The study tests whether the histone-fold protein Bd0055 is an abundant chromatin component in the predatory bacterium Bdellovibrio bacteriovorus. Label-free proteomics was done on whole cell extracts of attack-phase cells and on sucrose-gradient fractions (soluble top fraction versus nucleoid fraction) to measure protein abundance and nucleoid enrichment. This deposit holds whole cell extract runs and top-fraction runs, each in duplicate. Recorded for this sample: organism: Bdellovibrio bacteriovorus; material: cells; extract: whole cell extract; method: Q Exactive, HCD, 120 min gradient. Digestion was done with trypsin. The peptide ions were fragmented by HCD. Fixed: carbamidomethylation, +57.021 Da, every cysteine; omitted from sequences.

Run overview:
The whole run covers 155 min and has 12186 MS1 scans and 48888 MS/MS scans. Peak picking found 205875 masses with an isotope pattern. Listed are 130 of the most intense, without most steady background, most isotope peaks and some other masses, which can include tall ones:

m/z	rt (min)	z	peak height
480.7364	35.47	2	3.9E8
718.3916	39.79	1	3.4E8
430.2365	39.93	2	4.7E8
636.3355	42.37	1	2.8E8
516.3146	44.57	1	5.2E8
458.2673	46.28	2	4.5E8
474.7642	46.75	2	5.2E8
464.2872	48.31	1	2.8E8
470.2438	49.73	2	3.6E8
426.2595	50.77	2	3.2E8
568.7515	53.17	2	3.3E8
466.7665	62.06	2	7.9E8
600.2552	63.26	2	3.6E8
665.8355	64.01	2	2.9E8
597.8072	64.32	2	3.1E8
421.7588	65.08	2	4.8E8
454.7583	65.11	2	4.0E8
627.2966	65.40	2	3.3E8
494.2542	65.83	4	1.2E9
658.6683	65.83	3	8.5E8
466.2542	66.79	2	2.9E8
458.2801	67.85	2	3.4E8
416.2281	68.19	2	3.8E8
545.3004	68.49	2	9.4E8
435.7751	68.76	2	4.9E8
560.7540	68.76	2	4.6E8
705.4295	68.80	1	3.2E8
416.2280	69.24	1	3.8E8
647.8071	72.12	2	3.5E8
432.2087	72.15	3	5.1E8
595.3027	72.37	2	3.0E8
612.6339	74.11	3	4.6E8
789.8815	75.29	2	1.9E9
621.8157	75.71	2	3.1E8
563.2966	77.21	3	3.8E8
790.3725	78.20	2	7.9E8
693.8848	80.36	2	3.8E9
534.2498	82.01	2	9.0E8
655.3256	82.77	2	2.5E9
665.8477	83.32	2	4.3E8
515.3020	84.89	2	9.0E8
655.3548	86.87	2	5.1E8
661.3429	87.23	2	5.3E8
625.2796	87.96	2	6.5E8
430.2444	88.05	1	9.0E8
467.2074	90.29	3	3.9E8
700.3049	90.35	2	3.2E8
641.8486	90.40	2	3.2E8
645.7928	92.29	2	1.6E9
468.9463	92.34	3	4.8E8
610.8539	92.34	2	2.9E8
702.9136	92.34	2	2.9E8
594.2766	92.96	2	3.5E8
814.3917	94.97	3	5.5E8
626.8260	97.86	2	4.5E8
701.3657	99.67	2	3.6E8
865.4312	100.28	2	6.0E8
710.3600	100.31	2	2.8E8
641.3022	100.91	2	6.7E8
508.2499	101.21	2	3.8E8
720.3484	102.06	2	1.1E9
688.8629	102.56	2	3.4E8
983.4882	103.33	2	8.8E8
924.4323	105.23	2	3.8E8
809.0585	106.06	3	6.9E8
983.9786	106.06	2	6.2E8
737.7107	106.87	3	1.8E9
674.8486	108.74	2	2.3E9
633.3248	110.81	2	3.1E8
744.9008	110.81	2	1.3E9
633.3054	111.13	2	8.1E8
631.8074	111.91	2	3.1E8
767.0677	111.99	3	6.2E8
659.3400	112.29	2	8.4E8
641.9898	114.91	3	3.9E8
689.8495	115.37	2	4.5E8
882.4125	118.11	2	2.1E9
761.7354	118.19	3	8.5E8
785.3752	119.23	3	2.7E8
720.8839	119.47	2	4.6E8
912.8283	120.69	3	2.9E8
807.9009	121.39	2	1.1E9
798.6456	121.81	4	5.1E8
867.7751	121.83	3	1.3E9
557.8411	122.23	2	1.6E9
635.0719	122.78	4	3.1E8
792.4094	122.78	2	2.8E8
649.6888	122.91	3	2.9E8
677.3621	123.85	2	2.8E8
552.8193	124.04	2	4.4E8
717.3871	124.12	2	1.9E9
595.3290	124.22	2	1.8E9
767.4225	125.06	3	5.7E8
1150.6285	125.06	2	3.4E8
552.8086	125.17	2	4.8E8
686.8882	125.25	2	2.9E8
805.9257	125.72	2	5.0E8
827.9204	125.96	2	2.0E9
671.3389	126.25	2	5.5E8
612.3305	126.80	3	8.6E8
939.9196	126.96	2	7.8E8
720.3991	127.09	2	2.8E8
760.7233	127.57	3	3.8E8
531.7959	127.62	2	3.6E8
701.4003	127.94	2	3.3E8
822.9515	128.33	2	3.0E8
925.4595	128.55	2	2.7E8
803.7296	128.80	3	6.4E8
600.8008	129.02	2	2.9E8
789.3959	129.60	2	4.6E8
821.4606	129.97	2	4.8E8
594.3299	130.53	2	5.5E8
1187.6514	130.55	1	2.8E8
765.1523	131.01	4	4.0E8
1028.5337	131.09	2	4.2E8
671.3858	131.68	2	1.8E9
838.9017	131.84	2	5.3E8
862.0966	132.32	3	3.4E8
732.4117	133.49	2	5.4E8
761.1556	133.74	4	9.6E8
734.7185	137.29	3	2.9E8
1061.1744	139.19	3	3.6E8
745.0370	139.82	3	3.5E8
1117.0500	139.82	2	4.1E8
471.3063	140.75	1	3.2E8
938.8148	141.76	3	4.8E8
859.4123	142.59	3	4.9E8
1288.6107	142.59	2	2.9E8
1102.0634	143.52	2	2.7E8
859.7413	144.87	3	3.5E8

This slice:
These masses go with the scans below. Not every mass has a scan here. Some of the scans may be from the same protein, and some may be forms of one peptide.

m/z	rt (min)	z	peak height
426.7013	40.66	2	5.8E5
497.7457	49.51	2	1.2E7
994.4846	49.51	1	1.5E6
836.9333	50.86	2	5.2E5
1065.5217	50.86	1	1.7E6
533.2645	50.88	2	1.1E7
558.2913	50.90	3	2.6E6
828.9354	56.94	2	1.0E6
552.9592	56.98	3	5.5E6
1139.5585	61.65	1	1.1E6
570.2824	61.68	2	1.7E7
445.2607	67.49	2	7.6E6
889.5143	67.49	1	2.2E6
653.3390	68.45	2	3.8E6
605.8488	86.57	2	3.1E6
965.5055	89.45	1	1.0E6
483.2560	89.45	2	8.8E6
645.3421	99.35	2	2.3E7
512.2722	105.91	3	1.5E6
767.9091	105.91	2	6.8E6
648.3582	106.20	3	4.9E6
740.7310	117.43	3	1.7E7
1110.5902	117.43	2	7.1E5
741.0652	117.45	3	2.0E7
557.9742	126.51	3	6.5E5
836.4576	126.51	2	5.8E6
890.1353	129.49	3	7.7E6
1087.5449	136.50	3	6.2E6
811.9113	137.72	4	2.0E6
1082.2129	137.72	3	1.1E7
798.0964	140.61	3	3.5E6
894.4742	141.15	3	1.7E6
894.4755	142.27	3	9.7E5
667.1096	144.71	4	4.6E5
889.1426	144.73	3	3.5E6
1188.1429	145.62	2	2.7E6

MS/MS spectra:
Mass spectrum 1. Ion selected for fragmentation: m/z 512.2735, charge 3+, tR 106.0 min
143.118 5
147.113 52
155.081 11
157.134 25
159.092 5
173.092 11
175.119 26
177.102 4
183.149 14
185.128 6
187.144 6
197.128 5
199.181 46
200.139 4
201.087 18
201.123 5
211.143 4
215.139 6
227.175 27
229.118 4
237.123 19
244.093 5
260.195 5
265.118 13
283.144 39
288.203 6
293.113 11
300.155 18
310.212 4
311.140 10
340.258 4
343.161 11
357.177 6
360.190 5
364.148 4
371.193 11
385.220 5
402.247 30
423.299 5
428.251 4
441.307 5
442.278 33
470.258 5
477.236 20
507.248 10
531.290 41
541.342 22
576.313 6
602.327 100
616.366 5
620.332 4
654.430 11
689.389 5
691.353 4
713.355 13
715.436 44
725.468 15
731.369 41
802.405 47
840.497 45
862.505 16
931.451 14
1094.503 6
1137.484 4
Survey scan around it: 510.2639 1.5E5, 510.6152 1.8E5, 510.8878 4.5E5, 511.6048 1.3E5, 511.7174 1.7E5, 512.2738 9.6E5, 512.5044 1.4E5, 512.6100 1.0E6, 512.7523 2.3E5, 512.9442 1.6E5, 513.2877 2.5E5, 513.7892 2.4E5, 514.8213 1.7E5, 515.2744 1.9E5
Top candidate: LILTYEAEAENIR (very strong, 99%)
Assigned peaks: int EA-CO 173.092 | y1 175.119 | int LT-CO 187.144 | int LT-H2O 197.128 | a2 199.181 | int EA 201.087 | int LT 215.139 | b2 227.175 | int TY-CO 237.123 | int EN 244.093 | int TY 265.118 | y2 288.203 | int YE 293.113 | b3 340.258 | y6-H2O^2 357.177 | int YEA 364.148 | y3-NH3 385.220 | y3 402.247 | b4-H2O 423.299 | b4 441.307 | int LTYE 507.248 | y4 531.290 | y5 602.327 | y6-H2O 713.355 | y6 731.369 | y7 802.405 | y8 931.451 | y9 1094.503

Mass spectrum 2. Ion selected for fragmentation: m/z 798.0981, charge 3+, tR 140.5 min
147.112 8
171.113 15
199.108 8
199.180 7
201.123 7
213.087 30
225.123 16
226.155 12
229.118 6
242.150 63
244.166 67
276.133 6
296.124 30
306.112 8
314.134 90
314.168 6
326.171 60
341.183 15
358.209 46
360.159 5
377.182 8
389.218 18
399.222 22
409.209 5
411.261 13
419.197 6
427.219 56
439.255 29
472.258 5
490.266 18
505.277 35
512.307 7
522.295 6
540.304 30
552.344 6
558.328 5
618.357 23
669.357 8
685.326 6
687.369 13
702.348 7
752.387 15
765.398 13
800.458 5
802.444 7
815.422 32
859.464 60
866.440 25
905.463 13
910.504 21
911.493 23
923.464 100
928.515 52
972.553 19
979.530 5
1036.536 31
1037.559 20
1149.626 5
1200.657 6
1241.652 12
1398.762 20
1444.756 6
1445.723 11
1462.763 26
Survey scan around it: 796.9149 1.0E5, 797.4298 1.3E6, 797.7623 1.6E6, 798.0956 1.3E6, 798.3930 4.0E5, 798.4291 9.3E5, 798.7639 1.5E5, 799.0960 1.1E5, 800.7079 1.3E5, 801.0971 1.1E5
Top candidate: IQFTPDLLPTDLIGTM(ox)IFNPK isolated at M+2 (very strong, 99%)
Assigned peaks: y1 147.112 | int IG 171.113 | int TP 199.108 | int DL-CO 201.123 | int PD 213.087 | b2-NH3 225.123 | y2-H2O 226.155 | int DL 229.118 | b2 242.150 | y2 244.166 | int QF 276.133 | int TPD-H2O 296.124 | int GTM(ox) 306.112 | int TPD 314.134 | int PDL 326.171 | y3-NH3 341.183 | y3 358.209 | int QFT 377.182 | b3 389.218 | int DLIG 399.222 | int IGTM(ox) 419.197 | int TPDL 427.219 | int PDLL 439.255 | b4-H2O 472.258 | b4 490.266 | y4 505.277 | int PTDLI 540.304 | y5 618.357 | b6-NH3 685.326 | b6 702.348 | y6 765.398 | y7-CH4SO 802.444 | b7 815.422 | y8-CH4SO 859.464 | y7 866.440 | y8-H2O 905.463 | b8-H2O 910.504 | b8-NH3 911.493 | y8 923.464 | b8 928.515 | y9-CH4SO 972.553 | y10 1149.626 | y11-CH4SO 1200.657 | b11 1241.652 | y13-CH4SO 1398.762 | y13-H2O 1444.756 | y13-NH3 1445.723 | y13 1462.763

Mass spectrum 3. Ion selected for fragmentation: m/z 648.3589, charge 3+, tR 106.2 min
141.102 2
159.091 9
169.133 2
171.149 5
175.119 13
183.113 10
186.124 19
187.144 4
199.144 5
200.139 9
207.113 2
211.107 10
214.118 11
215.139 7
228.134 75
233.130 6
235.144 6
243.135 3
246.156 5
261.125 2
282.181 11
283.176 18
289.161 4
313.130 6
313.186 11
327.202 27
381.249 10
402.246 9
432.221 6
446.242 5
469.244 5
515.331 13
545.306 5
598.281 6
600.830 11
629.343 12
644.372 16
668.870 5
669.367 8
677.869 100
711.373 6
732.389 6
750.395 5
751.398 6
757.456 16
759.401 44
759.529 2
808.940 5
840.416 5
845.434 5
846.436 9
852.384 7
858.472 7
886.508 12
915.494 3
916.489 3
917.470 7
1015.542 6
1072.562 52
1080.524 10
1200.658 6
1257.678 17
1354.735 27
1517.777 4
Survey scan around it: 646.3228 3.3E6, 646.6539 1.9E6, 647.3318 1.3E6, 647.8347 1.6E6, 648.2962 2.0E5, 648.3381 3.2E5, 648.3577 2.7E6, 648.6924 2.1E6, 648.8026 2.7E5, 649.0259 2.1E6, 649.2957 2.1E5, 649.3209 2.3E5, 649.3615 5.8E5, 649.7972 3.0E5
Top candidate: INVVYPGKGEELEILNR (very strong, 99%)
Assigned peaks: int VV-CO 171.149 | y1 175.119 | int GK 186.124 | int VV 199.144 | a2 200.139 | b2-NH3 211.107 | int NV 214.118 | int EL-CO 215.139 | b2 228.134 | int YP-CO 233.130 | int EL 243.135 | int YP 261.125 | int PGK 283.176 | y2 289.161 | int NVV 313.186 | b3 327.202 | y3 402.246 | int YPGK 446.242 | int PGKGE 469.244 | y4 515.331 | int PGKGEE 598.281 | y10^2 600.830 | y11^2 629.343 | y5 644.372 | y12-H2O^2 668.870 | y12^2 677.869 | y13-H2O^2 750.395 | y6 757.456 | y13^2 759.401 | y14^2 808.940 | y15^2 858.472 | y16^2 915.494 | y8 1015.542 | y9 1072.562 | y10 1200.658 | y11 1257.678 | y12 1354.735

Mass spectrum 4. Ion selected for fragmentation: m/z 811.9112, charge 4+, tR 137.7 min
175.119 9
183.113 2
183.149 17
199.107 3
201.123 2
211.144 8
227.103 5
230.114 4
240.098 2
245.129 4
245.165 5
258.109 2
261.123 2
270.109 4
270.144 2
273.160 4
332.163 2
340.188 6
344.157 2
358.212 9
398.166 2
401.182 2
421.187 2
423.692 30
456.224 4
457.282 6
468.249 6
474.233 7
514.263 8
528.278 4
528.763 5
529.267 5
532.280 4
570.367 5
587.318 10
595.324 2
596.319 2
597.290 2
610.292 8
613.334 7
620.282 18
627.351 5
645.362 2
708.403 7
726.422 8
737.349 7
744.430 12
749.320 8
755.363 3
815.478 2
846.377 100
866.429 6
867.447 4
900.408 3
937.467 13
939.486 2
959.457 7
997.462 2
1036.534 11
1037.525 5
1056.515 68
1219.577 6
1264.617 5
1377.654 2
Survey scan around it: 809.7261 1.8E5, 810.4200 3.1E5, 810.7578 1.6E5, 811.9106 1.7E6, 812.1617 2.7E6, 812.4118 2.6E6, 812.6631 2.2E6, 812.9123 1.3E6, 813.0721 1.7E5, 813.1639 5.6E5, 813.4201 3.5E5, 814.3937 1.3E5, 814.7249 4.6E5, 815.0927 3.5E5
Top candidate: LSSPFLVLATQNPLEQEGTYPLPEAQMDR (strong, 90%)
Assigned peaks: y1 175.119 | b2-H2O 183.113 | int PL-CO 183.149 | int PE-CO 199.107 | b2 201.123 | int PL 211.144 | int PE 227.103 | int TQ 230.114 | int EQ-H2O 240.098 | int PF 245.129 | int EQ 258.109 | int YP 261.123 | b3-H2O 270.144 | int SPF 332.163 | int PLE 340.188 | int TQN 344.157 | int PFL 358.212 | y3 421.187 | y7^2 423.692 | int PFLV 457.282 | int PLEQ 468.249 | b5-H2O 514.263 | y9^2 528.763 | y9^2 M+1 529.267 | b5 532.280 | int PFLVL 570.367 | int PLEQE 597.290 | y10^2 610.292 | y5 620.282 | b6-H2O 627.351 | b6 645.362 | b7-H2O 726.422 | b7 744.430 | y6 749.320 | y7 846.377 | y8 959.457 | y9 1056.515 | y10 1219.577 | y12 1377.654

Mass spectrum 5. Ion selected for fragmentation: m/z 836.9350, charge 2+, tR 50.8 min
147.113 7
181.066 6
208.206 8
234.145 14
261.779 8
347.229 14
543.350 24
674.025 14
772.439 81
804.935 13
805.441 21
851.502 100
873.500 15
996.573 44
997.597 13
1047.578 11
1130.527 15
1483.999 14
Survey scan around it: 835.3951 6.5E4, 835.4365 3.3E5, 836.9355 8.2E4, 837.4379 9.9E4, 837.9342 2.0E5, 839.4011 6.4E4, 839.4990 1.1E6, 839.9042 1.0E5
Top candidate: M(ox)GTNEKPEVQPVISK (strong, 90%)
Assigned peaks: y1 147.113 | y2 234.145 | y3 347.229 | y5 543.350 | p-CH4SO^2 804.935 | p-CH4SO^2 M+1 805.441 | y9 996.573

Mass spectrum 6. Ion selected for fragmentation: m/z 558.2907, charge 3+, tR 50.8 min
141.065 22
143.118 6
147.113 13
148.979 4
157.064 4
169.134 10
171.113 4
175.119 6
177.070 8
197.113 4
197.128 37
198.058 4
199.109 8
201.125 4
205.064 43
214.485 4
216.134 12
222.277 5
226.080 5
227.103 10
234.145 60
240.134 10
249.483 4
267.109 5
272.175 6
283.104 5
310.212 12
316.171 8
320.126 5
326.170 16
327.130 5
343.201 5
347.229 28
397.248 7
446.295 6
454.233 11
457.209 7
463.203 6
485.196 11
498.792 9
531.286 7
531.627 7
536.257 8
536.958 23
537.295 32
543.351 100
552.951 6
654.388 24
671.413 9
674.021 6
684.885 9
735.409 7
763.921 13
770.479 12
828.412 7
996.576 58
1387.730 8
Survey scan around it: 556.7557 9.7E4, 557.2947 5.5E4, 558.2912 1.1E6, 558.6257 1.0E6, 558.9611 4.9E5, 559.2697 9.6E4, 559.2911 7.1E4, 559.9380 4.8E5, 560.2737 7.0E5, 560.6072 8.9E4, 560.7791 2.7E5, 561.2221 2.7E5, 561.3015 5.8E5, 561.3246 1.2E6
Same neutral mass as scan 5, at another charge and at about the same time. Recurring here: that scan's y1, y2, y3, y5 and y9.
Top candidate: M(ox)GTNEKPEVQPVISK (very strong, 99%)
Assigned peaks: b2-CH4SO 141.065 | y1 147.113 | int PV-CO 169.134 | a2 177.070 | int PV 197.128 | int PE-CO 199.109 | int IS 201.125 | b2 205.064 | y2-H2O 216.134 | int PE 227.103 | y2 234.145 | y5^2 272.175 | int PVI 310.212 | int PEV 326.170 | y3 347.229 | y4 446.295 | int PEVQ 454.233 | b5-CH4SO 485.196 | y9^2 498.792 | p-CH4SO^3 536.958 | p-CH4SO^3 M+1 537.295 | y5 543.351 | y6-NH3 654.388 | y6 671.413 | y7 770.479 | y9 996.576

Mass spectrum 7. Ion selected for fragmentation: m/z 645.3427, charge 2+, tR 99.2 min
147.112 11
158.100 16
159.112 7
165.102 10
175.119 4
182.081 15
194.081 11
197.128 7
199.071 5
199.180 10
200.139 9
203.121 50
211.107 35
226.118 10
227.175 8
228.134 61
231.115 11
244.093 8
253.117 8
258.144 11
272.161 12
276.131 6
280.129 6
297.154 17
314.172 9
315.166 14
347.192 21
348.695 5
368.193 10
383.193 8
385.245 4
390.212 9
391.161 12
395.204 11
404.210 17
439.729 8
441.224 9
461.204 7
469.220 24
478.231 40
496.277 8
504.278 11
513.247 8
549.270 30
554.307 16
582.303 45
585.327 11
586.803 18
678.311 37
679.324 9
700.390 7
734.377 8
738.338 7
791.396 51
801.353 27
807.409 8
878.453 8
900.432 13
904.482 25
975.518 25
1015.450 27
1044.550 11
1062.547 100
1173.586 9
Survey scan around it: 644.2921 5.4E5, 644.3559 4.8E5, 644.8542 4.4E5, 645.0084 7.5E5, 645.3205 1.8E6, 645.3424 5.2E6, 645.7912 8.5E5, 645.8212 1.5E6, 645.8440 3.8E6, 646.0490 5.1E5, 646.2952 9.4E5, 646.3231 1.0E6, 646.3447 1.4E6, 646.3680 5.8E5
Top candidate: VQSALLEAMAEK (very strong, 99%)
Assigned peaks: y1 147.112 | int LL-CO 199.180 | a2 200.139 | b2-NH3 211.107 | int LL 227.175 | b2 228.134 | y2-H2O 258.144 | int SAL 272.161 | b3-H2O 297.154 | int LEA 314.172 | b3 315.166 | y3 347.192 | b4-H2O 368.193 | int SALL 385.245 | y4-NH3 461.204 | y4 478.231 | y5 549.270 | y11-H2O^2 586.803 | y6 678.311 | y7 791.396 | y8 904.482 | y9 975.518 | y10 1062.547 | y11-NH3 1173.586

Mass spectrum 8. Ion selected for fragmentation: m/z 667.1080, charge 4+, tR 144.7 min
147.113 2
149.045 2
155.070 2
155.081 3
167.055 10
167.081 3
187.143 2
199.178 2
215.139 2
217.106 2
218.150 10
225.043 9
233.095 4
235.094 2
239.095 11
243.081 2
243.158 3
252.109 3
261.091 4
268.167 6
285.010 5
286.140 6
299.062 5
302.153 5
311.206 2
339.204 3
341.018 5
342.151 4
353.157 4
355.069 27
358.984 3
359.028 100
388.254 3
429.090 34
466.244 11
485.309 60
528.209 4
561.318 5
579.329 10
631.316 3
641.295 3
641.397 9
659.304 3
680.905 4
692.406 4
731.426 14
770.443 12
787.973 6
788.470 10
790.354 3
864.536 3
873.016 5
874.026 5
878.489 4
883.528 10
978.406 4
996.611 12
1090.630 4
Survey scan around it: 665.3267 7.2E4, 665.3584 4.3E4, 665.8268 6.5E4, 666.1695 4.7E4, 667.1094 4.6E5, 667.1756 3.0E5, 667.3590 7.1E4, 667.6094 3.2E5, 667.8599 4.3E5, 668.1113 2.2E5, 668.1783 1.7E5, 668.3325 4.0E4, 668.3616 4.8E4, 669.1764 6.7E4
Top candidate: EMVEGIMMGLLTGGHILLEGVPGLAK (very strong, 99%)
Assigned peaks: y1 147.113 | y2 218.150 | a2 233.095 | b2-H2O 243.081 | y5^2 243.158 | int GGH 252.109 | b2 261.091 | int PGL 268.167 | int VEG 286.140 | int GIM 302.153 | int PGLA 339.204 | b3-H2O 342.151 | int TGGH 353.157 | y4 388.254 | y5 485.309 | b5-H2O 528.209 | a6 631.316 | b6-H2O 641.295 | y7 641.397 | b6 659.304 | y14^2 680.905 | y15^2 731.426 | y8 770.443 | y16^2 787.973 | y16^2 M+1 788.470 | b7 790.354 | y18^2 873.016 | y9 883.528 | b9 978.406 | y10 996.611

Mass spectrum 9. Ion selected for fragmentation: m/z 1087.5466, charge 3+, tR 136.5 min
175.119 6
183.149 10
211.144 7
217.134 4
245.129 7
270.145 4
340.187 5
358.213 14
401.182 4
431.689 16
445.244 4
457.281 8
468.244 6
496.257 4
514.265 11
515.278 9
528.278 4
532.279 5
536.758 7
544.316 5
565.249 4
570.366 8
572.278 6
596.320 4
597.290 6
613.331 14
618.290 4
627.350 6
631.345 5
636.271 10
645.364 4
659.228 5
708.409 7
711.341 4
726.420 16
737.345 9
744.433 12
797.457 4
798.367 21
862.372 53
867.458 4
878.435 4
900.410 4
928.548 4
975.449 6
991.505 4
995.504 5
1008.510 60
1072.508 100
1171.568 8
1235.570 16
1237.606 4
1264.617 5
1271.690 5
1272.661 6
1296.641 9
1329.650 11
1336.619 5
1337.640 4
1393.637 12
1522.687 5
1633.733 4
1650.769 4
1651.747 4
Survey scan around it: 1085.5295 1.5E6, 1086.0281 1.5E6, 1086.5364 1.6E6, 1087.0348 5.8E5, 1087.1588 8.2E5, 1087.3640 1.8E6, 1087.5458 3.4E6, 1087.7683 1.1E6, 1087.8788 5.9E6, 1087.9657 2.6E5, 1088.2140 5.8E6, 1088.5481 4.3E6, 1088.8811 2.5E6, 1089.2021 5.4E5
Relative to scan 4, this peptide measures about 16.00 Da heavier. Shared peaks include scan 4's b5, b6, b7 and y1. Moved by the same mass, divided by the ion's charge: scan 4's y5 to 636.271, y7 to 862.372, y7^2 to 431.689, y8 to 975.449, y9 to 1072.508.
Top candidate: LSSPFLVLATQNPLEQEGTYPLPEAQM(ox)DR (very strong, 99%)
Assigned peaks: y1 175.119 | int PL-CO 183.149 | int PL 211.144 | int PF-CO 217.134 | int PF 245.129 | b3-H2O 270.145 | int PLE 340.187 | int PFL 358.213 | y7^2 431.689 | int SPFL 445.244 | int PFLV 457.281 | int PLEQ 468.244 | b5-H2O 514.265 | b5 532.279 | y9^2 536.758 | int PFLVL 570.366 | y5-CH4SO 572.278 | int PLEQE 597.290 | y10^2 618.290 | b6-H2O 627.350 | y5 636.271 | b6 645.364 | b7-H2O 726.420 | b7 744.433 | y7 862.372 | b9 928.548 | y8 975.449 | y9-CH4SO 1008.510 | y9 1072.508 | y10-CH4SO 1171.568 | y10 1235.570 | b12 1271.690 | y12-CH4SO 1329.650 | y11 1336.619 | y12 1393.637 | y13 1522.687 | y14-NH3 1633.733

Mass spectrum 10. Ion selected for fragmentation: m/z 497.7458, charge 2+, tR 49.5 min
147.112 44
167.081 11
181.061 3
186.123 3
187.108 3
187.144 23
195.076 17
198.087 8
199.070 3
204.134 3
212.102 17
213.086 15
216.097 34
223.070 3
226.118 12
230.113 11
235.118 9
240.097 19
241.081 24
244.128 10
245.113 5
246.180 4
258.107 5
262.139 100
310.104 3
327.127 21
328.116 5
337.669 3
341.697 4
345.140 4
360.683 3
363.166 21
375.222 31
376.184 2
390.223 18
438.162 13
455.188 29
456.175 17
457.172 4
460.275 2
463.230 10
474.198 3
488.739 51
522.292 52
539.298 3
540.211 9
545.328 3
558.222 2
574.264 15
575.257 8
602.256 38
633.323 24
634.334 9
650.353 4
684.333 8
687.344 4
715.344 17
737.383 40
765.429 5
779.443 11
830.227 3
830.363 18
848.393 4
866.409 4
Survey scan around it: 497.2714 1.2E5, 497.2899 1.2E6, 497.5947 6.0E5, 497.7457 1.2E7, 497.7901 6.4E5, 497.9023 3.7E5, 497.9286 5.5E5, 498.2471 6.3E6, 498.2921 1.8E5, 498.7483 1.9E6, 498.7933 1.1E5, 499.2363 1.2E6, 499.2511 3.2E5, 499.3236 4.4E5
Top candidate: QESQFIDK (very strong, 99%)
Assigned peaks: y1 147.112 | int SQ-H2O 198.087 | int SQ 216.097 | a2 230.113 | b2-H2O 240.097 | b2-NH3 241.081 | y2-H2O 244.128 | y2-NH3 245.113 | b2 258.107 | y2 262.139 | b3-H2O 327.127 | b3-NH3 328.116 | b3 345.140 | y6-NH3^2 360.683 | int SQF 363.166 | y3 375.222 | int FID 376.184 | b4-H2O 455.188 | b4-NH3 456.175 | p-H2O^2 488.739 | y4 522.292 | b5-H2O 602.256 | y5-NH3 633.323 | y5 650.353 | b6-H2O 715.344 | y6 737.383 | b7-H2O 830.363

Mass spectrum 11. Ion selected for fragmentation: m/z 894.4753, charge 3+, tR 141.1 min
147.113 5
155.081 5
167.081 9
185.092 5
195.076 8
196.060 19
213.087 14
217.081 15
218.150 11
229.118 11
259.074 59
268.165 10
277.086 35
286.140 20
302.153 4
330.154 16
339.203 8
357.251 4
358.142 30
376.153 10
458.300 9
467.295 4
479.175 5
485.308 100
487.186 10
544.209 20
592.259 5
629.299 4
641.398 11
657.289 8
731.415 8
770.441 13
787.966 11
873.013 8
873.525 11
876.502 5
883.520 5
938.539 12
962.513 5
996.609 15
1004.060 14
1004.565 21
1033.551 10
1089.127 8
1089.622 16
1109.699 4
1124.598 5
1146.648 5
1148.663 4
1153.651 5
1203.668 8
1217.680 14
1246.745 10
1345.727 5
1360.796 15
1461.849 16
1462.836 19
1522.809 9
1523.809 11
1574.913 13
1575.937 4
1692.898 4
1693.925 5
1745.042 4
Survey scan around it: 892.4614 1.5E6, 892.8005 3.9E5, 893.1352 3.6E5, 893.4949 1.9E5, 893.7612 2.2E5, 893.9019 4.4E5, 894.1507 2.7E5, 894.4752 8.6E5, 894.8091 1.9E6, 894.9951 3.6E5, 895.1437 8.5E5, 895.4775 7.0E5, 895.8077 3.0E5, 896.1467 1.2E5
Against scan 8, this peptide measures about 16.00 Da heavier. The peaks in common include that scan's y5, y7, y8, y9, y10, y15^2, y16^2 and y18^2. Moved by the same mass: scan 8's b2 to 277.086.
Top candidate: EM(ox)VEGIMMGLLTGGHILLEGVPGLAK (very strong, 99%)
Assigned peaks: y1 147.113 | int PG 155.081 | b2-CH4SO 213.087 | y2 218.150 | int VE 229.118 | b2-H2O 259.074 | int PGL 268.165 | b2 277.086 | int VEG 286.140 | int GIM 302.153 | int PGLA 339.203 | b3-H2O 358.142 | b3 376.153 | y5 485.308 | b4-H2O 487.186 | b5-H2O 544.209 | y7 641.398 | b6-H2O 657.289 | y15^2 731.415 | y8 770.441 | y16^2 787.966 | y18^2 873.013 | y9 883.520 | y19^2 938.539 | y10 996.609 | y20^2 1004.060 | y20^2 M+1 1004.565 | y22^2 1089.127 | y22^2 M+1 1089.622 | y11 1109.699 | y23^2 1153.651 | y12 1246.745 | y14 1360.796 | y15 1461.849 | y16 1574.913 | y18 1745.042

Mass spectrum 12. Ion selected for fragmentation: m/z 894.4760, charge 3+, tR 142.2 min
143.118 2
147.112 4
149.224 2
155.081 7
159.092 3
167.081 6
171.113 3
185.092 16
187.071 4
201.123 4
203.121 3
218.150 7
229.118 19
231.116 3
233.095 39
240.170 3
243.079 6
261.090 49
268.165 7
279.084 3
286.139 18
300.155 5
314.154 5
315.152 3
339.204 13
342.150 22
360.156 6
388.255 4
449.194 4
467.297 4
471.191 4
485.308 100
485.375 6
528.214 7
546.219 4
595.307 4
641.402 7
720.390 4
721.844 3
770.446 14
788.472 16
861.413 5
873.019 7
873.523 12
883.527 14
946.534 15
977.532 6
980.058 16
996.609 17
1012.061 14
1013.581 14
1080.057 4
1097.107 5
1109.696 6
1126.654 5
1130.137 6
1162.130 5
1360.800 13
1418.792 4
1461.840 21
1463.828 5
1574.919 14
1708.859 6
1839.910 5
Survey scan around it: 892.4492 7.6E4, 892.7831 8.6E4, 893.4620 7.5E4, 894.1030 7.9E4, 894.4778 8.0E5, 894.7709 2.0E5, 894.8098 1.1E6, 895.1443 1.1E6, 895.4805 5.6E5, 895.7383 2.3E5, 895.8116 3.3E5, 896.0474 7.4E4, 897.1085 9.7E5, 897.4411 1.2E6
The same precursor as scan 11. A modification may sit on another residue here, which would move the fragments between the two sites. Shared peaks include scan 11's y8, y9, y10, y11, y14, y15, y16 and y18^2.
Top candidate: EMVEGIMM(ox)GLLTGGHILLEGVPGLAK (strong, 95%)
Assigned peaks: int GI-CO 143.118 | y1 147.112 | int PG 155.081 | int GI 171.113 | int EG 187.071 | y2-NH3 201.123 | int MV-CO 203.121 | y2 218.150 | int VE 229.118 | int MV 231.116 | a2 233.095 | b2-H2O 243.079 | b2 261.090 | int PGL 268.165 | int MM(ox) 279.084 | int VEG 286.139 | int EGI 300.155 | int PGLA 339.204 | b3-H2O 342.150 | b3 360.156 | y4 388.255 | b4-H2O 471.191 | y5 485.308 | b5-H2O 528.214 | b5 546.219 | y7 641.402 | y8 770.446 | y18^2 873.019 | y18^2 M+1 873.523 | y9 883.527 | y19^2 946.534 | y20-CH4SO^2 980.058 | y10 996.609 | y20^2 1012.061 | y22^2 1097.107 | y11 1109.696 | y14 1360.800 | y15 1461.840 | y16 1574.919

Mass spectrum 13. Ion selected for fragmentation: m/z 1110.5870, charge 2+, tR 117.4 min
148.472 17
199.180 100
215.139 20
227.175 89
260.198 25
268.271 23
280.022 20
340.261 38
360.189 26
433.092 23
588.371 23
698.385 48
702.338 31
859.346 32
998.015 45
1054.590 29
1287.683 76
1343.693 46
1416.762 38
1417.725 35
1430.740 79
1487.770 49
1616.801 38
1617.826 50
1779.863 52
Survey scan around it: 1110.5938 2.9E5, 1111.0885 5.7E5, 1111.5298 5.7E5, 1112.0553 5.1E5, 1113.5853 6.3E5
Relative to scan 1, the neutral mass is about 685.36 Da heavier. Recurring here: scan 1's b2 and b3. Shifted by that mass: that scan's y5 to 1287.683 (y11 here), y7 to 1487.770 (y13 here), y8 to 1616.801 (y14 here), y9 to 1779.863 (y15 here).
Top candidate: LILTYEAEAENIRTDDIIK (strong, 90%)
Assigned peaks: a2 199.180 | int LT 215.139 | b2 227.175 | y2 260.198 | b3 340.261 | y11 1287.683 | b12-NH3 1343.693 | y13 1487.770 | y14 1616.801 | b14 1617.826 | y15 1779.863

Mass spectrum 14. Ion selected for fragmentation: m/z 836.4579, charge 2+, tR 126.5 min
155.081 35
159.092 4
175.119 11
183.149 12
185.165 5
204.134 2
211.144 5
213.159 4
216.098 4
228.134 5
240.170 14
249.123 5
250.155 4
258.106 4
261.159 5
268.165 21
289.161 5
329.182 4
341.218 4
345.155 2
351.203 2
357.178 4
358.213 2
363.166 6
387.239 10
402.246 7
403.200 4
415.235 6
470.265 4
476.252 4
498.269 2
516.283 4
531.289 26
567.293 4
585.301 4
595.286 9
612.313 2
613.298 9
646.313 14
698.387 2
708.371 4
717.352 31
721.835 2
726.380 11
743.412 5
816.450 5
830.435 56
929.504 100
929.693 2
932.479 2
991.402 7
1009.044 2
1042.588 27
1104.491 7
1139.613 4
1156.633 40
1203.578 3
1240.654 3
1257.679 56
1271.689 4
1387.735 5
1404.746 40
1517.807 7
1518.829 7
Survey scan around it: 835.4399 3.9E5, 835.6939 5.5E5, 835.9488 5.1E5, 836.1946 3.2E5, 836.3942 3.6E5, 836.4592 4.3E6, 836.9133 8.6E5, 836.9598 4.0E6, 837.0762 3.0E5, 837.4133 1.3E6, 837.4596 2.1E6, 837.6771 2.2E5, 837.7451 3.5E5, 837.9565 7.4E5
Top candidate: GPIFTNIVLADEINR (very strong, 99%)
Assigned peaks: b2 155.081 | y1 175.119 | int PI-CO 183.149 | int IV-CO 185.165 | int PI 211.144 | int IV 213.159 | int TN 216.098 | int NI 228.134 | a3 240.170 | int FT 249.123 | b3-H2O 250.155 | int IF 261.159 | b3 268.165 | y2 289.161 | int TNI 329.182 | int FTN-H2O 345.155 | int EIN 357.178 | int PIF 358.213 | int FTN 363.166 | a4 387.239 | y3 402.246 | b4 415.235 | int IFTN 476.252 | b5-H2O 498.269 | b5 516.283 | y4 531.289 | b6-H2O 612.313 | b6-NH3 613.298 | y5 646.313 | y6 717.352 | b7-NH3 726.380 | b7 743.412 | y7 830.435 | y8 929.504 | y9 1042.588 | y10-NH3 1139.613 | y10 1156.633 | y11-NH3 1240.654 | y11 1257.679 | y12 1404.746

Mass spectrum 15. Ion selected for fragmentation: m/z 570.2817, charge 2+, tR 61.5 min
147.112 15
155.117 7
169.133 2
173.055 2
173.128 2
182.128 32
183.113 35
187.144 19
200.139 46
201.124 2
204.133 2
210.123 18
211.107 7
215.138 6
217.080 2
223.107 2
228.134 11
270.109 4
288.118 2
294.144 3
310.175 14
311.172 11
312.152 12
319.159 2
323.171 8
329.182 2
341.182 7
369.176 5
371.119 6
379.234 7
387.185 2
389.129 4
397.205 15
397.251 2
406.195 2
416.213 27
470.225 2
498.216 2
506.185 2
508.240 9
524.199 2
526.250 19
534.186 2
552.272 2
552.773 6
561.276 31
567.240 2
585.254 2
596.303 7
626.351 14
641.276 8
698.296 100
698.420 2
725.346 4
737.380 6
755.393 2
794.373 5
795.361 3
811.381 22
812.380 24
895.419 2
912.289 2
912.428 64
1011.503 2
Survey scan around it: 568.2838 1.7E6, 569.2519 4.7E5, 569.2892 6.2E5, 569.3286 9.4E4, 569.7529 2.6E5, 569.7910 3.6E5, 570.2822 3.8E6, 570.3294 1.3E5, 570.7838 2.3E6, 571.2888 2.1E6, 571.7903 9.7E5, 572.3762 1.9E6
Top candidate: QVTIGDESYK (very strong, 99%)
Assigned peaks: y1 147.112 | int GD 173.055 | int VT-CO 173.128 | int VT-H2O 183.113 | int TI-CO 187.144 | a2 200.139 | int VT 201.124 | b2-H2O 210.123 | b2-NH3 211.107 | int TI 215.138 | int ES 217.080 | b2 228.134 | y2 310.175 | b3-H2O 311.172 | b3-NH3 312.152 | b3 329.182 | int TIGD 387.185 | int GDES 389.129 | y3 397.205 | y7^2 406.195 | y4-H2O 508.240 | y4 526.250 | p-H2O^2 561.276 | b6-H2O 596.303 | y5 641.276 | y6 698.296 | b7-H2O 725.346 | y7 811.381 | b8-H2O 812.380 | y8 912.428 | y9 1011.503

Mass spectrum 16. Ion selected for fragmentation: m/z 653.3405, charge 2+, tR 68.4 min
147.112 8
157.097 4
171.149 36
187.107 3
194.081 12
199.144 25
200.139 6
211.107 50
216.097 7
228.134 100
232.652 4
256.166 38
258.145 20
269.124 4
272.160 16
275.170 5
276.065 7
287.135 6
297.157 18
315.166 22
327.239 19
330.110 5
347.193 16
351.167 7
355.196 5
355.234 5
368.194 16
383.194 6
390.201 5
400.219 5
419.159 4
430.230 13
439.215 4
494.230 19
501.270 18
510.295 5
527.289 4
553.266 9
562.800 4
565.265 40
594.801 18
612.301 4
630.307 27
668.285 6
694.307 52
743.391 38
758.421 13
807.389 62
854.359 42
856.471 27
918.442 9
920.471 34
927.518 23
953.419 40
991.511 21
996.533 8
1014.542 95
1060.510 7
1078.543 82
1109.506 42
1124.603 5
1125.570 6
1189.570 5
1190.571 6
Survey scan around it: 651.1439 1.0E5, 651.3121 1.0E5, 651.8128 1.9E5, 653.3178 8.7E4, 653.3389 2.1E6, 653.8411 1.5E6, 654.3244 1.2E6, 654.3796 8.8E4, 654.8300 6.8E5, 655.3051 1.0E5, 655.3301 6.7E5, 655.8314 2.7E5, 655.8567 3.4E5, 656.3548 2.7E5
Compared with scan 7, this peptide measures about 16.00 Da heavier. Recurring here: that scan's b2, b3, y1 and y3. Shifted by that mass: scan 7's y4 to 494.230, y5 to 565.265, y6 to 694.307, y7 to 807.389, y8 to 920.471.
Top candidate: VQSALLEAM(ox)AEK (very strong, 99%)
Assigned peaks: y1 147.112 | a2 200.139 | b2-NH3 211.107 | int QS 216.097 | b2 228.134 | y2-H2O 258.145 | int QSA-H2O 269.124 | int SAL 272.160 | int QSA 287.135 | b3-H2O 297.157 | b3 315.166 | y3 347.193 | b4-H2O 368.194 | int QSAL 400.219 | int EAM(ox)A 419.159 | y4-CH4SO 430.230 | y4 494.230 | y5 565.265 | y11-H2O^2 594.801 | y6-CH4SO 630.307 | y6 694.307 | y7-CH4SO 743.391 | y7 807.389 | y8-CH4SO 856.471 | y8 920.471 | y9-CH4SO 927.518 | y9 991.511 | y10-CH4SO 1014.542 | y10 1078.543 | y11-NH3 1189.570 | y11-NH3 M+1 1190.571
Likely also present: VVGVVGEDYDQK, charge 2, m/z 654.33; its peaks: b2 199.144 | b3 256.166 | y2 275.170 | b4 355.234 | y3 390.201 | y5 668.285 | y8 953.419 | y10 1109.506

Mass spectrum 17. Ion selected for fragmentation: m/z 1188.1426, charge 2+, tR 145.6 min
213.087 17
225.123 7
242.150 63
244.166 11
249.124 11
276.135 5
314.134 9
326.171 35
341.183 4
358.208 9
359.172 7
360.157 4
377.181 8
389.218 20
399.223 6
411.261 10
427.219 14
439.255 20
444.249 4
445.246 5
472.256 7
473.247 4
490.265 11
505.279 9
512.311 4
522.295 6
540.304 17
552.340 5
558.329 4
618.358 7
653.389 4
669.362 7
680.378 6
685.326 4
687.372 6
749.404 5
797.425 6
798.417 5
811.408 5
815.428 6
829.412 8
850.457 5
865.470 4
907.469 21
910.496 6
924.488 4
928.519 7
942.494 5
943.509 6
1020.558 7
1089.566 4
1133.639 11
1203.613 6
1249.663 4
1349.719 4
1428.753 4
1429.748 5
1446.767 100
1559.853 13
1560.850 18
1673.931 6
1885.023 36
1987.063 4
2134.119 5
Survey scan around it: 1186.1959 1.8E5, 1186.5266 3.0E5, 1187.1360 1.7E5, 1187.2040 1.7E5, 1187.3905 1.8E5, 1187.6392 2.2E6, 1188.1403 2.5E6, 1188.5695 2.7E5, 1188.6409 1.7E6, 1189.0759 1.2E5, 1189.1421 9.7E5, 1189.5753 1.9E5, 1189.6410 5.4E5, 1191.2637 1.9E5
Top candidate: IQFTPDLLPTDLIGTMIFNPK isolated at M+1 (very strong, 99%)
Assigned peaks: int PD 213.087 | b2-NH3 225.123 | b2 242.150 | y2 244.166 | int FT 249.124 | int QF 276.135 | int TPD 314.134 | int PDL 326.171 | y3-NH3 341.183 | y3 358.208 | int FNP 359.172 | int QFT 377.181 | b3 389.218 | int DLIG 399.223 | int TPDL 427.219 | int PDLL 439.255 | b4-H2O 472.256 | b4-NH3 473.247 | b4 490.265 | y4 505.279 | int PTDLI 540.304 | y5 618.358 | b6-NH3 685.326 | y6 749.404 | b7-H2O 797.425 | b7 815.428 | y7 850.457 | y8 907.469 | b8-H2O 910.496 | b8 928.519 | y9 1020.558 | y10 1133.639 | y12 1349.719 | y13-H2O 1428.753 | y13-NH3 1429.748 | y13 1446.767 | y14 1559.853 | y14 M+1 1560.850 | y17 1885.023

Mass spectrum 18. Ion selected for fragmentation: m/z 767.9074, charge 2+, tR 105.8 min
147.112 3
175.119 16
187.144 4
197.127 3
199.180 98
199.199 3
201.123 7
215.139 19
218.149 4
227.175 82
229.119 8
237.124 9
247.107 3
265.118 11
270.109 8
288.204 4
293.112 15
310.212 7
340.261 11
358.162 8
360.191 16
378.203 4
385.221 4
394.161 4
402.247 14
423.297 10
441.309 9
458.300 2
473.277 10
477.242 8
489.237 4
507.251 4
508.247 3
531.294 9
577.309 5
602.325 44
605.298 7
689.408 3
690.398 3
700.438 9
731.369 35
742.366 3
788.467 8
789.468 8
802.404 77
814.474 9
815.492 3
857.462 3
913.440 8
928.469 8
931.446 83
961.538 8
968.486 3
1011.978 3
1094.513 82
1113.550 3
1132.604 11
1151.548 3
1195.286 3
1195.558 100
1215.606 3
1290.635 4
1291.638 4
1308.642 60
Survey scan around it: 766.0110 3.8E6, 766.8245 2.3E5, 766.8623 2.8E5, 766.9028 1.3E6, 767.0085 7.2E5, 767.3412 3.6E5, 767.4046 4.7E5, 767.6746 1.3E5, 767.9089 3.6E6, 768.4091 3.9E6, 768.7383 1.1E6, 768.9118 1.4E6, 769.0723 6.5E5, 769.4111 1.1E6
The same neutral mass as scan 1, at another charge and at about the same time. The peaks in common include scan 1's y2, y3, y4, y5, y6, y7, y8 and y9.
Top candidate: LILTYEAEAENIR (very strong, 99%)
Assigned peaks: y1 175.119 | int LT-CO 187.144 | int LT-H2O 197.127 | a2 199.180 | int LT 215.139 | b2 227.175 | int TY-CO 237.124 | int TY-H2O 247.107 | int TY 265.118 | y2 288.204 | int YE 293.112 | b3 340.261 | int LTY-H2O 360.191 | int LTY 378.203 | y3-NH3 385.221 | int TYE 394.161 | y3 402.247 | b4-H2O 423.297 | b4 441.309 | y4 531.294 | y5 602.325 | y6 731.369 | y7 802.404 | y8-H2O 913.440 | y8 931.446 | y9 1094.513 | y10 1195.558 | y11-H2O 1290.635 | y11-H2O M+1 1291.638 | y11 1308.642
Likely also present: LDEIDRVSGQTQFNGVNVLAK, charge 3, m/z 768.41; its peaks: y1 147.112 | y2 218.149 | b2 229.119 | b3 358.162 | y7 700.438 | y8 814.474 | b8 928.469 | b10 1113.550

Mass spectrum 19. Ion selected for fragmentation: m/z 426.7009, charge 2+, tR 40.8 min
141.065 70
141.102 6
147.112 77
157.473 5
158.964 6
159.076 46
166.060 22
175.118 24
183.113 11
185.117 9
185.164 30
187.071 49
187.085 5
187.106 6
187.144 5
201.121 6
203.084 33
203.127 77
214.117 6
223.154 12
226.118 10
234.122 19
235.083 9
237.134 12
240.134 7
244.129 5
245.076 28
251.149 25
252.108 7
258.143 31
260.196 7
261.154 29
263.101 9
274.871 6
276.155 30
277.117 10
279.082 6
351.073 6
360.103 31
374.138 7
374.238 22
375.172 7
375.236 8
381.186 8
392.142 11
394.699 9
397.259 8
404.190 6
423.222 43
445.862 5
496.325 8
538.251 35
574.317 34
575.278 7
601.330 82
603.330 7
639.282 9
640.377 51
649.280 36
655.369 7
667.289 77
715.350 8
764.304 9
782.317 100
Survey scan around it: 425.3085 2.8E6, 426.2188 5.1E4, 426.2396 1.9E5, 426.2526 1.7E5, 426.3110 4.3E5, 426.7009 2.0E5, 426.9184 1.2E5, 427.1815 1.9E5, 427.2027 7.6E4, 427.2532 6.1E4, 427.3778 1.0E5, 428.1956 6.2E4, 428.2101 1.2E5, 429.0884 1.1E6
Top candidate: M(ox)MAEINK (weak, 60%); alternatively MM(ox)AEINK (very weak, 30%)
Assigned peaks, assuming the first: y1 147.112 | y2-NH3 244.129 | y2 261.154 | b2 279.082 | y3 374.238 | p-CH4SO^2 394.699 | y5 574.317
Likely also present: ADEDFEK, charge 2, m/z 427.18; its peaks: b2 187.071 | y2 276.155 | y3 423.222 | y4 538.251 | y5 667.289 | y6 782.317

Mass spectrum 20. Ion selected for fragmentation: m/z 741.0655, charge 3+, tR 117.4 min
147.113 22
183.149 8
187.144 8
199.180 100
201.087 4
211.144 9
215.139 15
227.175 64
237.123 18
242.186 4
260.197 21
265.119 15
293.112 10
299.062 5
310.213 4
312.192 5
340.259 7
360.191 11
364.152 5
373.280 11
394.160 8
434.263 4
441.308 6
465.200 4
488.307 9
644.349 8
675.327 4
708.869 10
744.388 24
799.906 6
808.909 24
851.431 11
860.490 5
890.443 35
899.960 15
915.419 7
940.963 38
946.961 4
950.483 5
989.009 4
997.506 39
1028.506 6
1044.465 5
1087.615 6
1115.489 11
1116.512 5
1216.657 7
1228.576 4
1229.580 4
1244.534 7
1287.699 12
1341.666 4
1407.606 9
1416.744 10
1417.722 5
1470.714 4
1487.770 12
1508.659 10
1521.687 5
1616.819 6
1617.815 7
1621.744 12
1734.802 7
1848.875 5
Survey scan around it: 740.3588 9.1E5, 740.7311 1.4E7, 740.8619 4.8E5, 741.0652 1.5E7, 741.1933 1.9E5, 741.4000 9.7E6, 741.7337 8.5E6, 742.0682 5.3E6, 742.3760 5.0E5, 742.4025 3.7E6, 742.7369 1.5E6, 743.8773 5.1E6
Top candidate: LILTYEAEAENIRTDDIIK isolated at M+1 (very strong, 99%)
Assigned peaks: y1 147.113 | y3^2 187.144 | a2 199.180 | int EA 201.087 | int LT 215.139 | b2 227.175 | int TY-CO 237.123 | y2-H2O 242.186 | y2 260.197 | int TY 265.119 | int YE 293.112 | b3 340.259 | int YEA 364.152 | y3 373.280 | int TYE 394.160 | b4 441.308 | int TYEA 465.200 | y4 488.307 | y11^2 644.349 | y12^2 708.869 | y13^2 744.388 | y14-H2O^2 799.906 | y14^2 808.909 | y7 860.490 | y15^2 890.443 | y16^2 940.963 | y17^2 997.506 | y9 1087.615 | y10 1216.657 | y11 1287.699 | y12 1416.744 | y13 1487.770 | y14 1616.819 | y14 M+1 1617.815

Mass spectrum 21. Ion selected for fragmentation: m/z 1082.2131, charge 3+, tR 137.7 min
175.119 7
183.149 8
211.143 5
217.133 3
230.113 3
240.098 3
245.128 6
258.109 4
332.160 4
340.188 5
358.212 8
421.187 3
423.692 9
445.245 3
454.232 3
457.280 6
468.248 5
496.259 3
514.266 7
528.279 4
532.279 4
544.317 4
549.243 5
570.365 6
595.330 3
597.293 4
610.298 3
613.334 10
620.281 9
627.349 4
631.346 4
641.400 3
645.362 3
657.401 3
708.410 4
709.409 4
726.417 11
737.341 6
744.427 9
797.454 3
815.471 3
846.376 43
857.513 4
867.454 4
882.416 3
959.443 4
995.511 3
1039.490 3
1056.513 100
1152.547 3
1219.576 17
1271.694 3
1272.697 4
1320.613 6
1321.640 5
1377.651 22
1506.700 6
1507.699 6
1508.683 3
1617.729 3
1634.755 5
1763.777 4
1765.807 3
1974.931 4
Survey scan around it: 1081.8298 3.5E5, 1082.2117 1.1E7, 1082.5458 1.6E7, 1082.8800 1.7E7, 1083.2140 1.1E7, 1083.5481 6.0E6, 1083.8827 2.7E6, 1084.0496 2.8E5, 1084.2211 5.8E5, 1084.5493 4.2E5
The same neutral mass as scan 4, at another charge and at about the same time. Recurring here: scan 4's y3, y5, y7, y7^2, y9, y10, y10^2 and y12.
Top candidate: LSSPFLVLATQNPLEQEGTYPLPEAQMDR (very strong, 99%)
Assigned peaks: y1 175.119 | int PL-CO 183.149 | int PL 211.143 | int PF-CO 217.133 | int TQ 230.113 | int EQ-H2O 240.098 | int PF 245.128 | int EQ 258.109 | int SPF 332.160 | int PLE 340.188 | int PFL 358.212 | y3 421.187 | y7^2 423.692 | int SPFL 445.245 | int NPLE 454.232 | int PFLV 457.280 | int PLEQ 468.248 | b5-H2O 514.266 | b5 532.279 | y4 549.243 | int PFLVL 570.365 | y10^2 610.298 | y5 620.281 | b6-H2O 627.349 | int PFLVLA 641.400 | b6 645.362 | b7-H2O 726.417 | b7 744.427 | y7 846.376 | b8 857.513 | y9-NH3 1039.490 | y9 1056.513 | y10 1219.576 | b12 1271.694 | b12 M+1 1272.697 | y11 1320.613 | y12 1377.651 | y13 1506.700 | y13 M+1 1507.699 | y14-NH3 1617.729 | y14 1634.755 | y15 1763.777

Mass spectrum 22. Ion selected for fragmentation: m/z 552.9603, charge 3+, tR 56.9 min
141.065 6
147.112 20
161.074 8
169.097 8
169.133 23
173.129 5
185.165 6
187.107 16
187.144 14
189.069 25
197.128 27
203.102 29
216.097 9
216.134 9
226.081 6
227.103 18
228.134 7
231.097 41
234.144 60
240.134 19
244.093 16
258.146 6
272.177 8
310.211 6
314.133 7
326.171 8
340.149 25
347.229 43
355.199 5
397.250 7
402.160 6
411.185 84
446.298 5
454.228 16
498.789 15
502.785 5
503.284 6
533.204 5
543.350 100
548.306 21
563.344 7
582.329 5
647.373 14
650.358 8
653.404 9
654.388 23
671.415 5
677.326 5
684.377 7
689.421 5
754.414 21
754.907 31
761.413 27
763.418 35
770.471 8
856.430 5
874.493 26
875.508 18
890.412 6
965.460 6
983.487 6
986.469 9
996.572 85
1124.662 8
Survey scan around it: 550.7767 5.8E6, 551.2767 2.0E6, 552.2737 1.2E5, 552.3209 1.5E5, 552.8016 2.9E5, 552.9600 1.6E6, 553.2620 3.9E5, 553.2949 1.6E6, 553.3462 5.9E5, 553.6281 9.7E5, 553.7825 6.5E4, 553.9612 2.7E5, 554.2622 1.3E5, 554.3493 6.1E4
Relative to scan 6, the neutral mass is about 15.99 Da lighter. Recurring here: that scan's y3, y4, y5, y5^2, y6, y7, y9 and y9^2. Shifted by that mass: that scan's b2 to 189.069.
Top candidate: MGTNEKPEVQPVISK (very strong, 99%)
Assigned peaks: y1 147.112 | a2 161.074 | int PV-CO 169.133 | b2 189.069 | int PV 197.128 | int TN 216.097 | y2-H2O 216.134 | int NE-H2O 226.081 | int PE 227.103 | int VQ 228.134 | y2 234.144 | int EK-H2O 240.134 | int NE 244.093 | int EK 258.146 | y5^2 272.177 | int PVI 310.211 | int PEV 326.171 | y3 347.229 | int EKP 355.199 | int GTNE 402.160 | y4 446.298 | int PEVQ 454.228 | y9^2 498.789 | b5 533.204 | y5 543.350 | y6-H2O 653.404 | y6-NH3 654.388 | y6 671.415 | y12^2 684.377 | y14-H2O^2 754.414 | y14-NH3^2 754.907 | y14^2 763.418 | y7 770.471 | b9 986.469 | y9 996.572 | y10 1124.662
Likely also present: TELNVSSVQK, charge 2, m/z 552.80; its peaks: b2 231.097 | y5 548.306 | y6 647.373 | y7 761.413 | y8 874.493

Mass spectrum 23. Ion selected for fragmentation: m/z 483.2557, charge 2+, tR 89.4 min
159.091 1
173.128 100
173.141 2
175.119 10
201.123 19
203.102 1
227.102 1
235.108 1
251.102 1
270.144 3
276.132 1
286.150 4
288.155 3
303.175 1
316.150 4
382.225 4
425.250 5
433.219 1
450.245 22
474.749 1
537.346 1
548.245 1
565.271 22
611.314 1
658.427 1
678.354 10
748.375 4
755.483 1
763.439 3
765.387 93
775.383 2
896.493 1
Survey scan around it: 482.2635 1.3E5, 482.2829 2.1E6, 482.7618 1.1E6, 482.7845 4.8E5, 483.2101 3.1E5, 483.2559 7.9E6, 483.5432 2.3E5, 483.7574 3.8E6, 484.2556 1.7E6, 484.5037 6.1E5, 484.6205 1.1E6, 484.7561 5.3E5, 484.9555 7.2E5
Top candidate: SISLDFQR (very strong, 99%)
Assigned peaks: a2 173.128 | y1 175.119 | b2 201.123 | b3-H2O 270.144 | int FQ 276.132 | y2-NH3 286.150 | b3 288.155 | y2 303.175 | int SLD 316.150 | y3-NH3 433.219 | y3 450.245 | y4-NH3 548.245 | y4 565.271 | y5 678.354 | y6 765.387

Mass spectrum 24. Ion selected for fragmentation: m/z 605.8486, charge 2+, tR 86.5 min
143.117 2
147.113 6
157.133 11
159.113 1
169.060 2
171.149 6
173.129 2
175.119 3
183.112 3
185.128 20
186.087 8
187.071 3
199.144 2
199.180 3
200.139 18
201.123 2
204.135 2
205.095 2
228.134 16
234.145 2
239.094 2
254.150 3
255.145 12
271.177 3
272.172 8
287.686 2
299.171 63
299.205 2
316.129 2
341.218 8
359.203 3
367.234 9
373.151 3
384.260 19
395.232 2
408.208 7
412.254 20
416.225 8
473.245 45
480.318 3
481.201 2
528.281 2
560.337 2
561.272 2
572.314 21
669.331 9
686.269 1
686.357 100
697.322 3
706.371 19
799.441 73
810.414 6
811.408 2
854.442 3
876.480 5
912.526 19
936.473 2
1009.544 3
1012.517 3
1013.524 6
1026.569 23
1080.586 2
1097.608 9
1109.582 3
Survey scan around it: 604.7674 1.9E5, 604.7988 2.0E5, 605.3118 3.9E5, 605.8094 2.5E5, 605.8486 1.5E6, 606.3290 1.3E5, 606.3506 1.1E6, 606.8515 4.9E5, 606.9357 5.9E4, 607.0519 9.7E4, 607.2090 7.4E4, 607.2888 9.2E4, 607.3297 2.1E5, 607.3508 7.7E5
Top candidate: IANLINVGGSPR (weak, 50%); alternatively LANLINVGGSPR (weak, 50%)
Assigned peaks, assuming the first: a2 157.133 | y1 175.119 | b2 185.128 | int AN 186.087 | int NL-CO 200.139 | int NL 228.134 | y2-NH3 255.145 | a3 271.177 | y2 272.172 | b3 299.171 | int NLI 341.218 | y3 359.203 | a4 384.260 | b4-NH3 395.232 | b4 412.254 | y4 416.225 | y5 473.245 | y6 572.314 | y7-NH3 669.331 | y7 686.357 | y8 799.441 | y9 912.526 | y10-NH3 1009.544 | y10 1026.569 | y11-NH3 1080.586 | y11 1097.608

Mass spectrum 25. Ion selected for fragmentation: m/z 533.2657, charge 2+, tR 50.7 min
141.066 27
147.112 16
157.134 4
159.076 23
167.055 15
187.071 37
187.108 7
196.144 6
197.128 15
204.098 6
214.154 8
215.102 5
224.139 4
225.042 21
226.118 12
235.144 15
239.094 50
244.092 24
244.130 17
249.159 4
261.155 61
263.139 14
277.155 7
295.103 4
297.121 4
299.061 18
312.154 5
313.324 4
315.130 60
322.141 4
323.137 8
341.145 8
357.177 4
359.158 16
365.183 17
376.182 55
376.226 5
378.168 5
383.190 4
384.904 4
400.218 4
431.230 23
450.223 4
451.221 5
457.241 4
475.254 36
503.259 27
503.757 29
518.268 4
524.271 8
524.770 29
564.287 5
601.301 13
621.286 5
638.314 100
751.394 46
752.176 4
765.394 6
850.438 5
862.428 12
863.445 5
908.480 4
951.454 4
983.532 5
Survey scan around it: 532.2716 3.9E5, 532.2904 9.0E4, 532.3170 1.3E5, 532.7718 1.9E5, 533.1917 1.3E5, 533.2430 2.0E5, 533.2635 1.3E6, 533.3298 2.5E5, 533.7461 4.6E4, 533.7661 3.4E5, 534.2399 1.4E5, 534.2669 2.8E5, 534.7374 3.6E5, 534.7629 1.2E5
Top candidate: ADQIYVDNK (very strong, 99%)
Assigned peaks: y1 147.112 | a2 159.076 | b2 187.071 | int VD-CO 187.108 | int VD 215.102 | int YV-CO 235.144 | int DQ 244.092 | y2-NH3 244.130 | int IY-CO 249.159 | y2 261.155 | int YV 263.139 | int IY 277.155 | b3-H2O 297.121 | b3 315.130 | int DQI 357.177 | y3-NH3 359.158 | y3 376.182 | int IYV 376.226 | int YVD 378.168 | y7-H2O^2 431.230 | y4-H2O 457.241 | y4 475.254 | y5-NH3 621.286 | y5 638.314 | y6 751.394 | y7-NH3 862.428

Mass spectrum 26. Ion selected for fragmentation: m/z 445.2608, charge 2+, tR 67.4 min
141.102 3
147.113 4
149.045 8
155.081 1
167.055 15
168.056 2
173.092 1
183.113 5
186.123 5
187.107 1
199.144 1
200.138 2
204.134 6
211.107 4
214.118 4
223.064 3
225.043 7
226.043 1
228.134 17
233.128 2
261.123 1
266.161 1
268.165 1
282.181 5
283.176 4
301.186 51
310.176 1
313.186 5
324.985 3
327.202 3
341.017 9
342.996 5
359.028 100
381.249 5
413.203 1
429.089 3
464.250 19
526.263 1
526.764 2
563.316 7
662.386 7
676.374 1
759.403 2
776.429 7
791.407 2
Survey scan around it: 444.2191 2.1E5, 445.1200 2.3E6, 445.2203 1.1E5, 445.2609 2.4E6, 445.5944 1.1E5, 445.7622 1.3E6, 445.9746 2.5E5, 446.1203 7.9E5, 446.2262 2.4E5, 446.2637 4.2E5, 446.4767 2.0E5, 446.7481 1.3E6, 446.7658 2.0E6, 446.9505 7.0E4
Compared with scan 3, the neutral mass is about 1053.55 Da lighter. Recurring here: scan 3's b2 and b3. Moved by the same mass: scan 3's y10 to 147.113 (y1 here), y11 to 204.134 (y2 here), y12 to 301.186 (y3 here).
Top candidate: INVVYPGK (very strong, 99%)
Assigned peaks: y1 147.113 | y2-H2O 186.123 | y2-NH3 187.107 | a2 200.138 | y2 204.134 | b2-NH3 211.107 | b2 228.134 | y3-H2O 283.176 | y3 301.186 | b3-NH3 310.176 | int NVV 313.186 | b3 327.202 | y4 464.250 | y5 563.316 | y6 662.386 | y7-NH3 759.403 | y7 776.429

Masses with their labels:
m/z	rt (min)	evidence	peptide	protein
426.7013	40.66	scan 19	M(ox)MAEINK (site uncertain)	Putative Mg chelatase (Q6MJI0)
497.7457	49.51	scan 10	QESQFIDK	Putative Mg chelatase (Q6MJI0)
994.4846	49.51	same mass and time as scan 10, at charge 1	QESQFIDK	Putative Mg chelatase (Q6MJI0)
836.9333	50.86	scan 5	M(ox)GTNEKPEVQPVISK	Putative Mg chelatase (Q6MJI0)
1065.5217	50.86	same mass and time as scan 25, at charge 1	ADQIYVDNK	Putative Mg chelatase (Q6MJI0)
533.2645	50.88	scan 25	ADQIYVDNK	Putative Mg chelatase (Q6MJI0)
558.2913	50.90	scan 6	M(ox)GTNEKPEVQPVISK	Putative Mg chelatase (Q6MJI0)
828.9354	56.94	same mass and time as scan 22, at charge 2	MGTNEKPEVQPVISK	Putative Mg chelatase (Q6MJI0)
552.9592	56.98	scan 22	MGTNEKPEVQPVISK	Putative Mg chelatase (Q6MJI0)
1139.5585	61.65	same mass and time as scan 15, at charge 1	QVTIGDESYK	Putative Mg chelatase (Q6MJI0)
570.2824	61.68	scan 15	QVTIGDESYK	Putative Mg chelatase (Q6MJI0)
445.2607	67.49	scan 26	INVVYPGK	Putative Mg chelatase (Q6MJI0)
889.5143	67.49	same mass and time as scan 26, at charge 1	INVVYPGK	Putative Mg chelatase (Q6MJI0)
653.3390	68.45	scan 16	VQSALLEAM(ox)AEK	Putative Mg chelatase (Q6MJI0)
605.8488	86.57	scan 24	IANLINVGGSPR (I or L uncertain)	Putative Mg chelatase (Q6MJI0)
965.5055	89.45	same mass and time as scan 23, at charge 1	SISLDFQR	Putative Mg chelatase (Q6MJI0)
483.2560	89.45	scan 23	SISLDFQR	Putative Mg chelatase (Q6MJI0)
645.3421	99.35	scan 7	VQSALLEAMAEK	Putative Mg chelatase (Q6MJI0)
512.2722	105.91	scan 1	LILTYEAEAENIR	Putative Mg chelatase (Q6MJI0)
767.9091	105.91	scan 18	LILTYEAEAENIR	Putative Mg chelatase (Q6MJI0)
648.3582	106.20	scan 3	INVVYPGKGEELEILNR	Putative Mg chelatase (Q6MJI0)
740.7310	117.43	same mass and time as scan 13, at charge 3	LILTYEAEAENIRTDDIIK	Putative Mg chelatase (Q6MJI0)
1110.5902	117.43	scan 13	LILTYEAEAENIRTDDIIK	Putative Mg chelatase (Q6MJI0)
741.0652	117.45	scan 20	LILTYEAEAENIRTDDIIK isolated at M+1	Putative Mg chelatase (Q6MJI0)
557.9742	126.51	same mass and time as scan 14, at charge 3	GPIFTNIVLADEINR	Putative Mg chelatase (Q6MJI0)
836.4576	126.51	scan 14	GPIFTNIVLADEINR	Putative Mg chelatase (Q6MJI0)
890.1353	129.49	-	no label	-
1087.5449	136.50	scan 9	LSSPFLVLATQNPLEQEGTYPLPEAQM(ox)DR	Putative Mg chelatase (Q6MJI0)
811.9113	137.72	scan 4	LSSPFLVLATQNPLEQEGTYPLPEAQMDR	Putative Mg chelatase (Q6MJI0)
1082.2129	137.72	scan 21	LSSPFLVLATQNPLEQEGTYPLPEAQMDR	Putative Mg chelatase (Q6MJI0)
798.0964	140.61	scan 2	IQFTPDLLPTDLIGTM(ox)IFNPK isolated at M+2	Putative Mg chelatase (Q6MJI0)
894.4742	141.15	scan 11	EM(ox)VEGIMMGLLTGGHILLEGVPGLAK	Putative Mg chelatase (Q6MJI0)
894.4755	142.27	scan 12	EMVEGIMM(ox)GLLTGGHILLEGVPGLAK	Putative Mg chelatase (Q6MJI0)
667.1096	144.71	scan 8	EMVEGIMMGLLTGGHILLEGVPGLAK	Putative Mg chelatase (Q6MJI0)
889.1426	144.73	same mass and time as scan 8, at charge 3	EMVEGIMMGLLTGGHILLEGVPGLAK	Putative Mg chelatase (Q6MJI0)
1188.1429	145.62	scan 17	IQFTPDLLPTDLIGTMIFNPK isolated at M+1	Putative Mg chelatase (Q6MJI0)

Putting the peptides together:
- Scans 1, 2, 3, 4, 5, 6, 7, 8, 9, 10, 11, 12, 13, 14, 15, 16, 17, 18, 19, 20, 21, 22, 23, 24, 25 and 26: 16 peptides of Putative Mg chelatase (Bd2797, Q6MJI0). These scans cover residues 35-49, 56-81, 91-119, 128-142, 147-197, 202-233, 243-251, 274-285 and 323-341 of its 350 residues.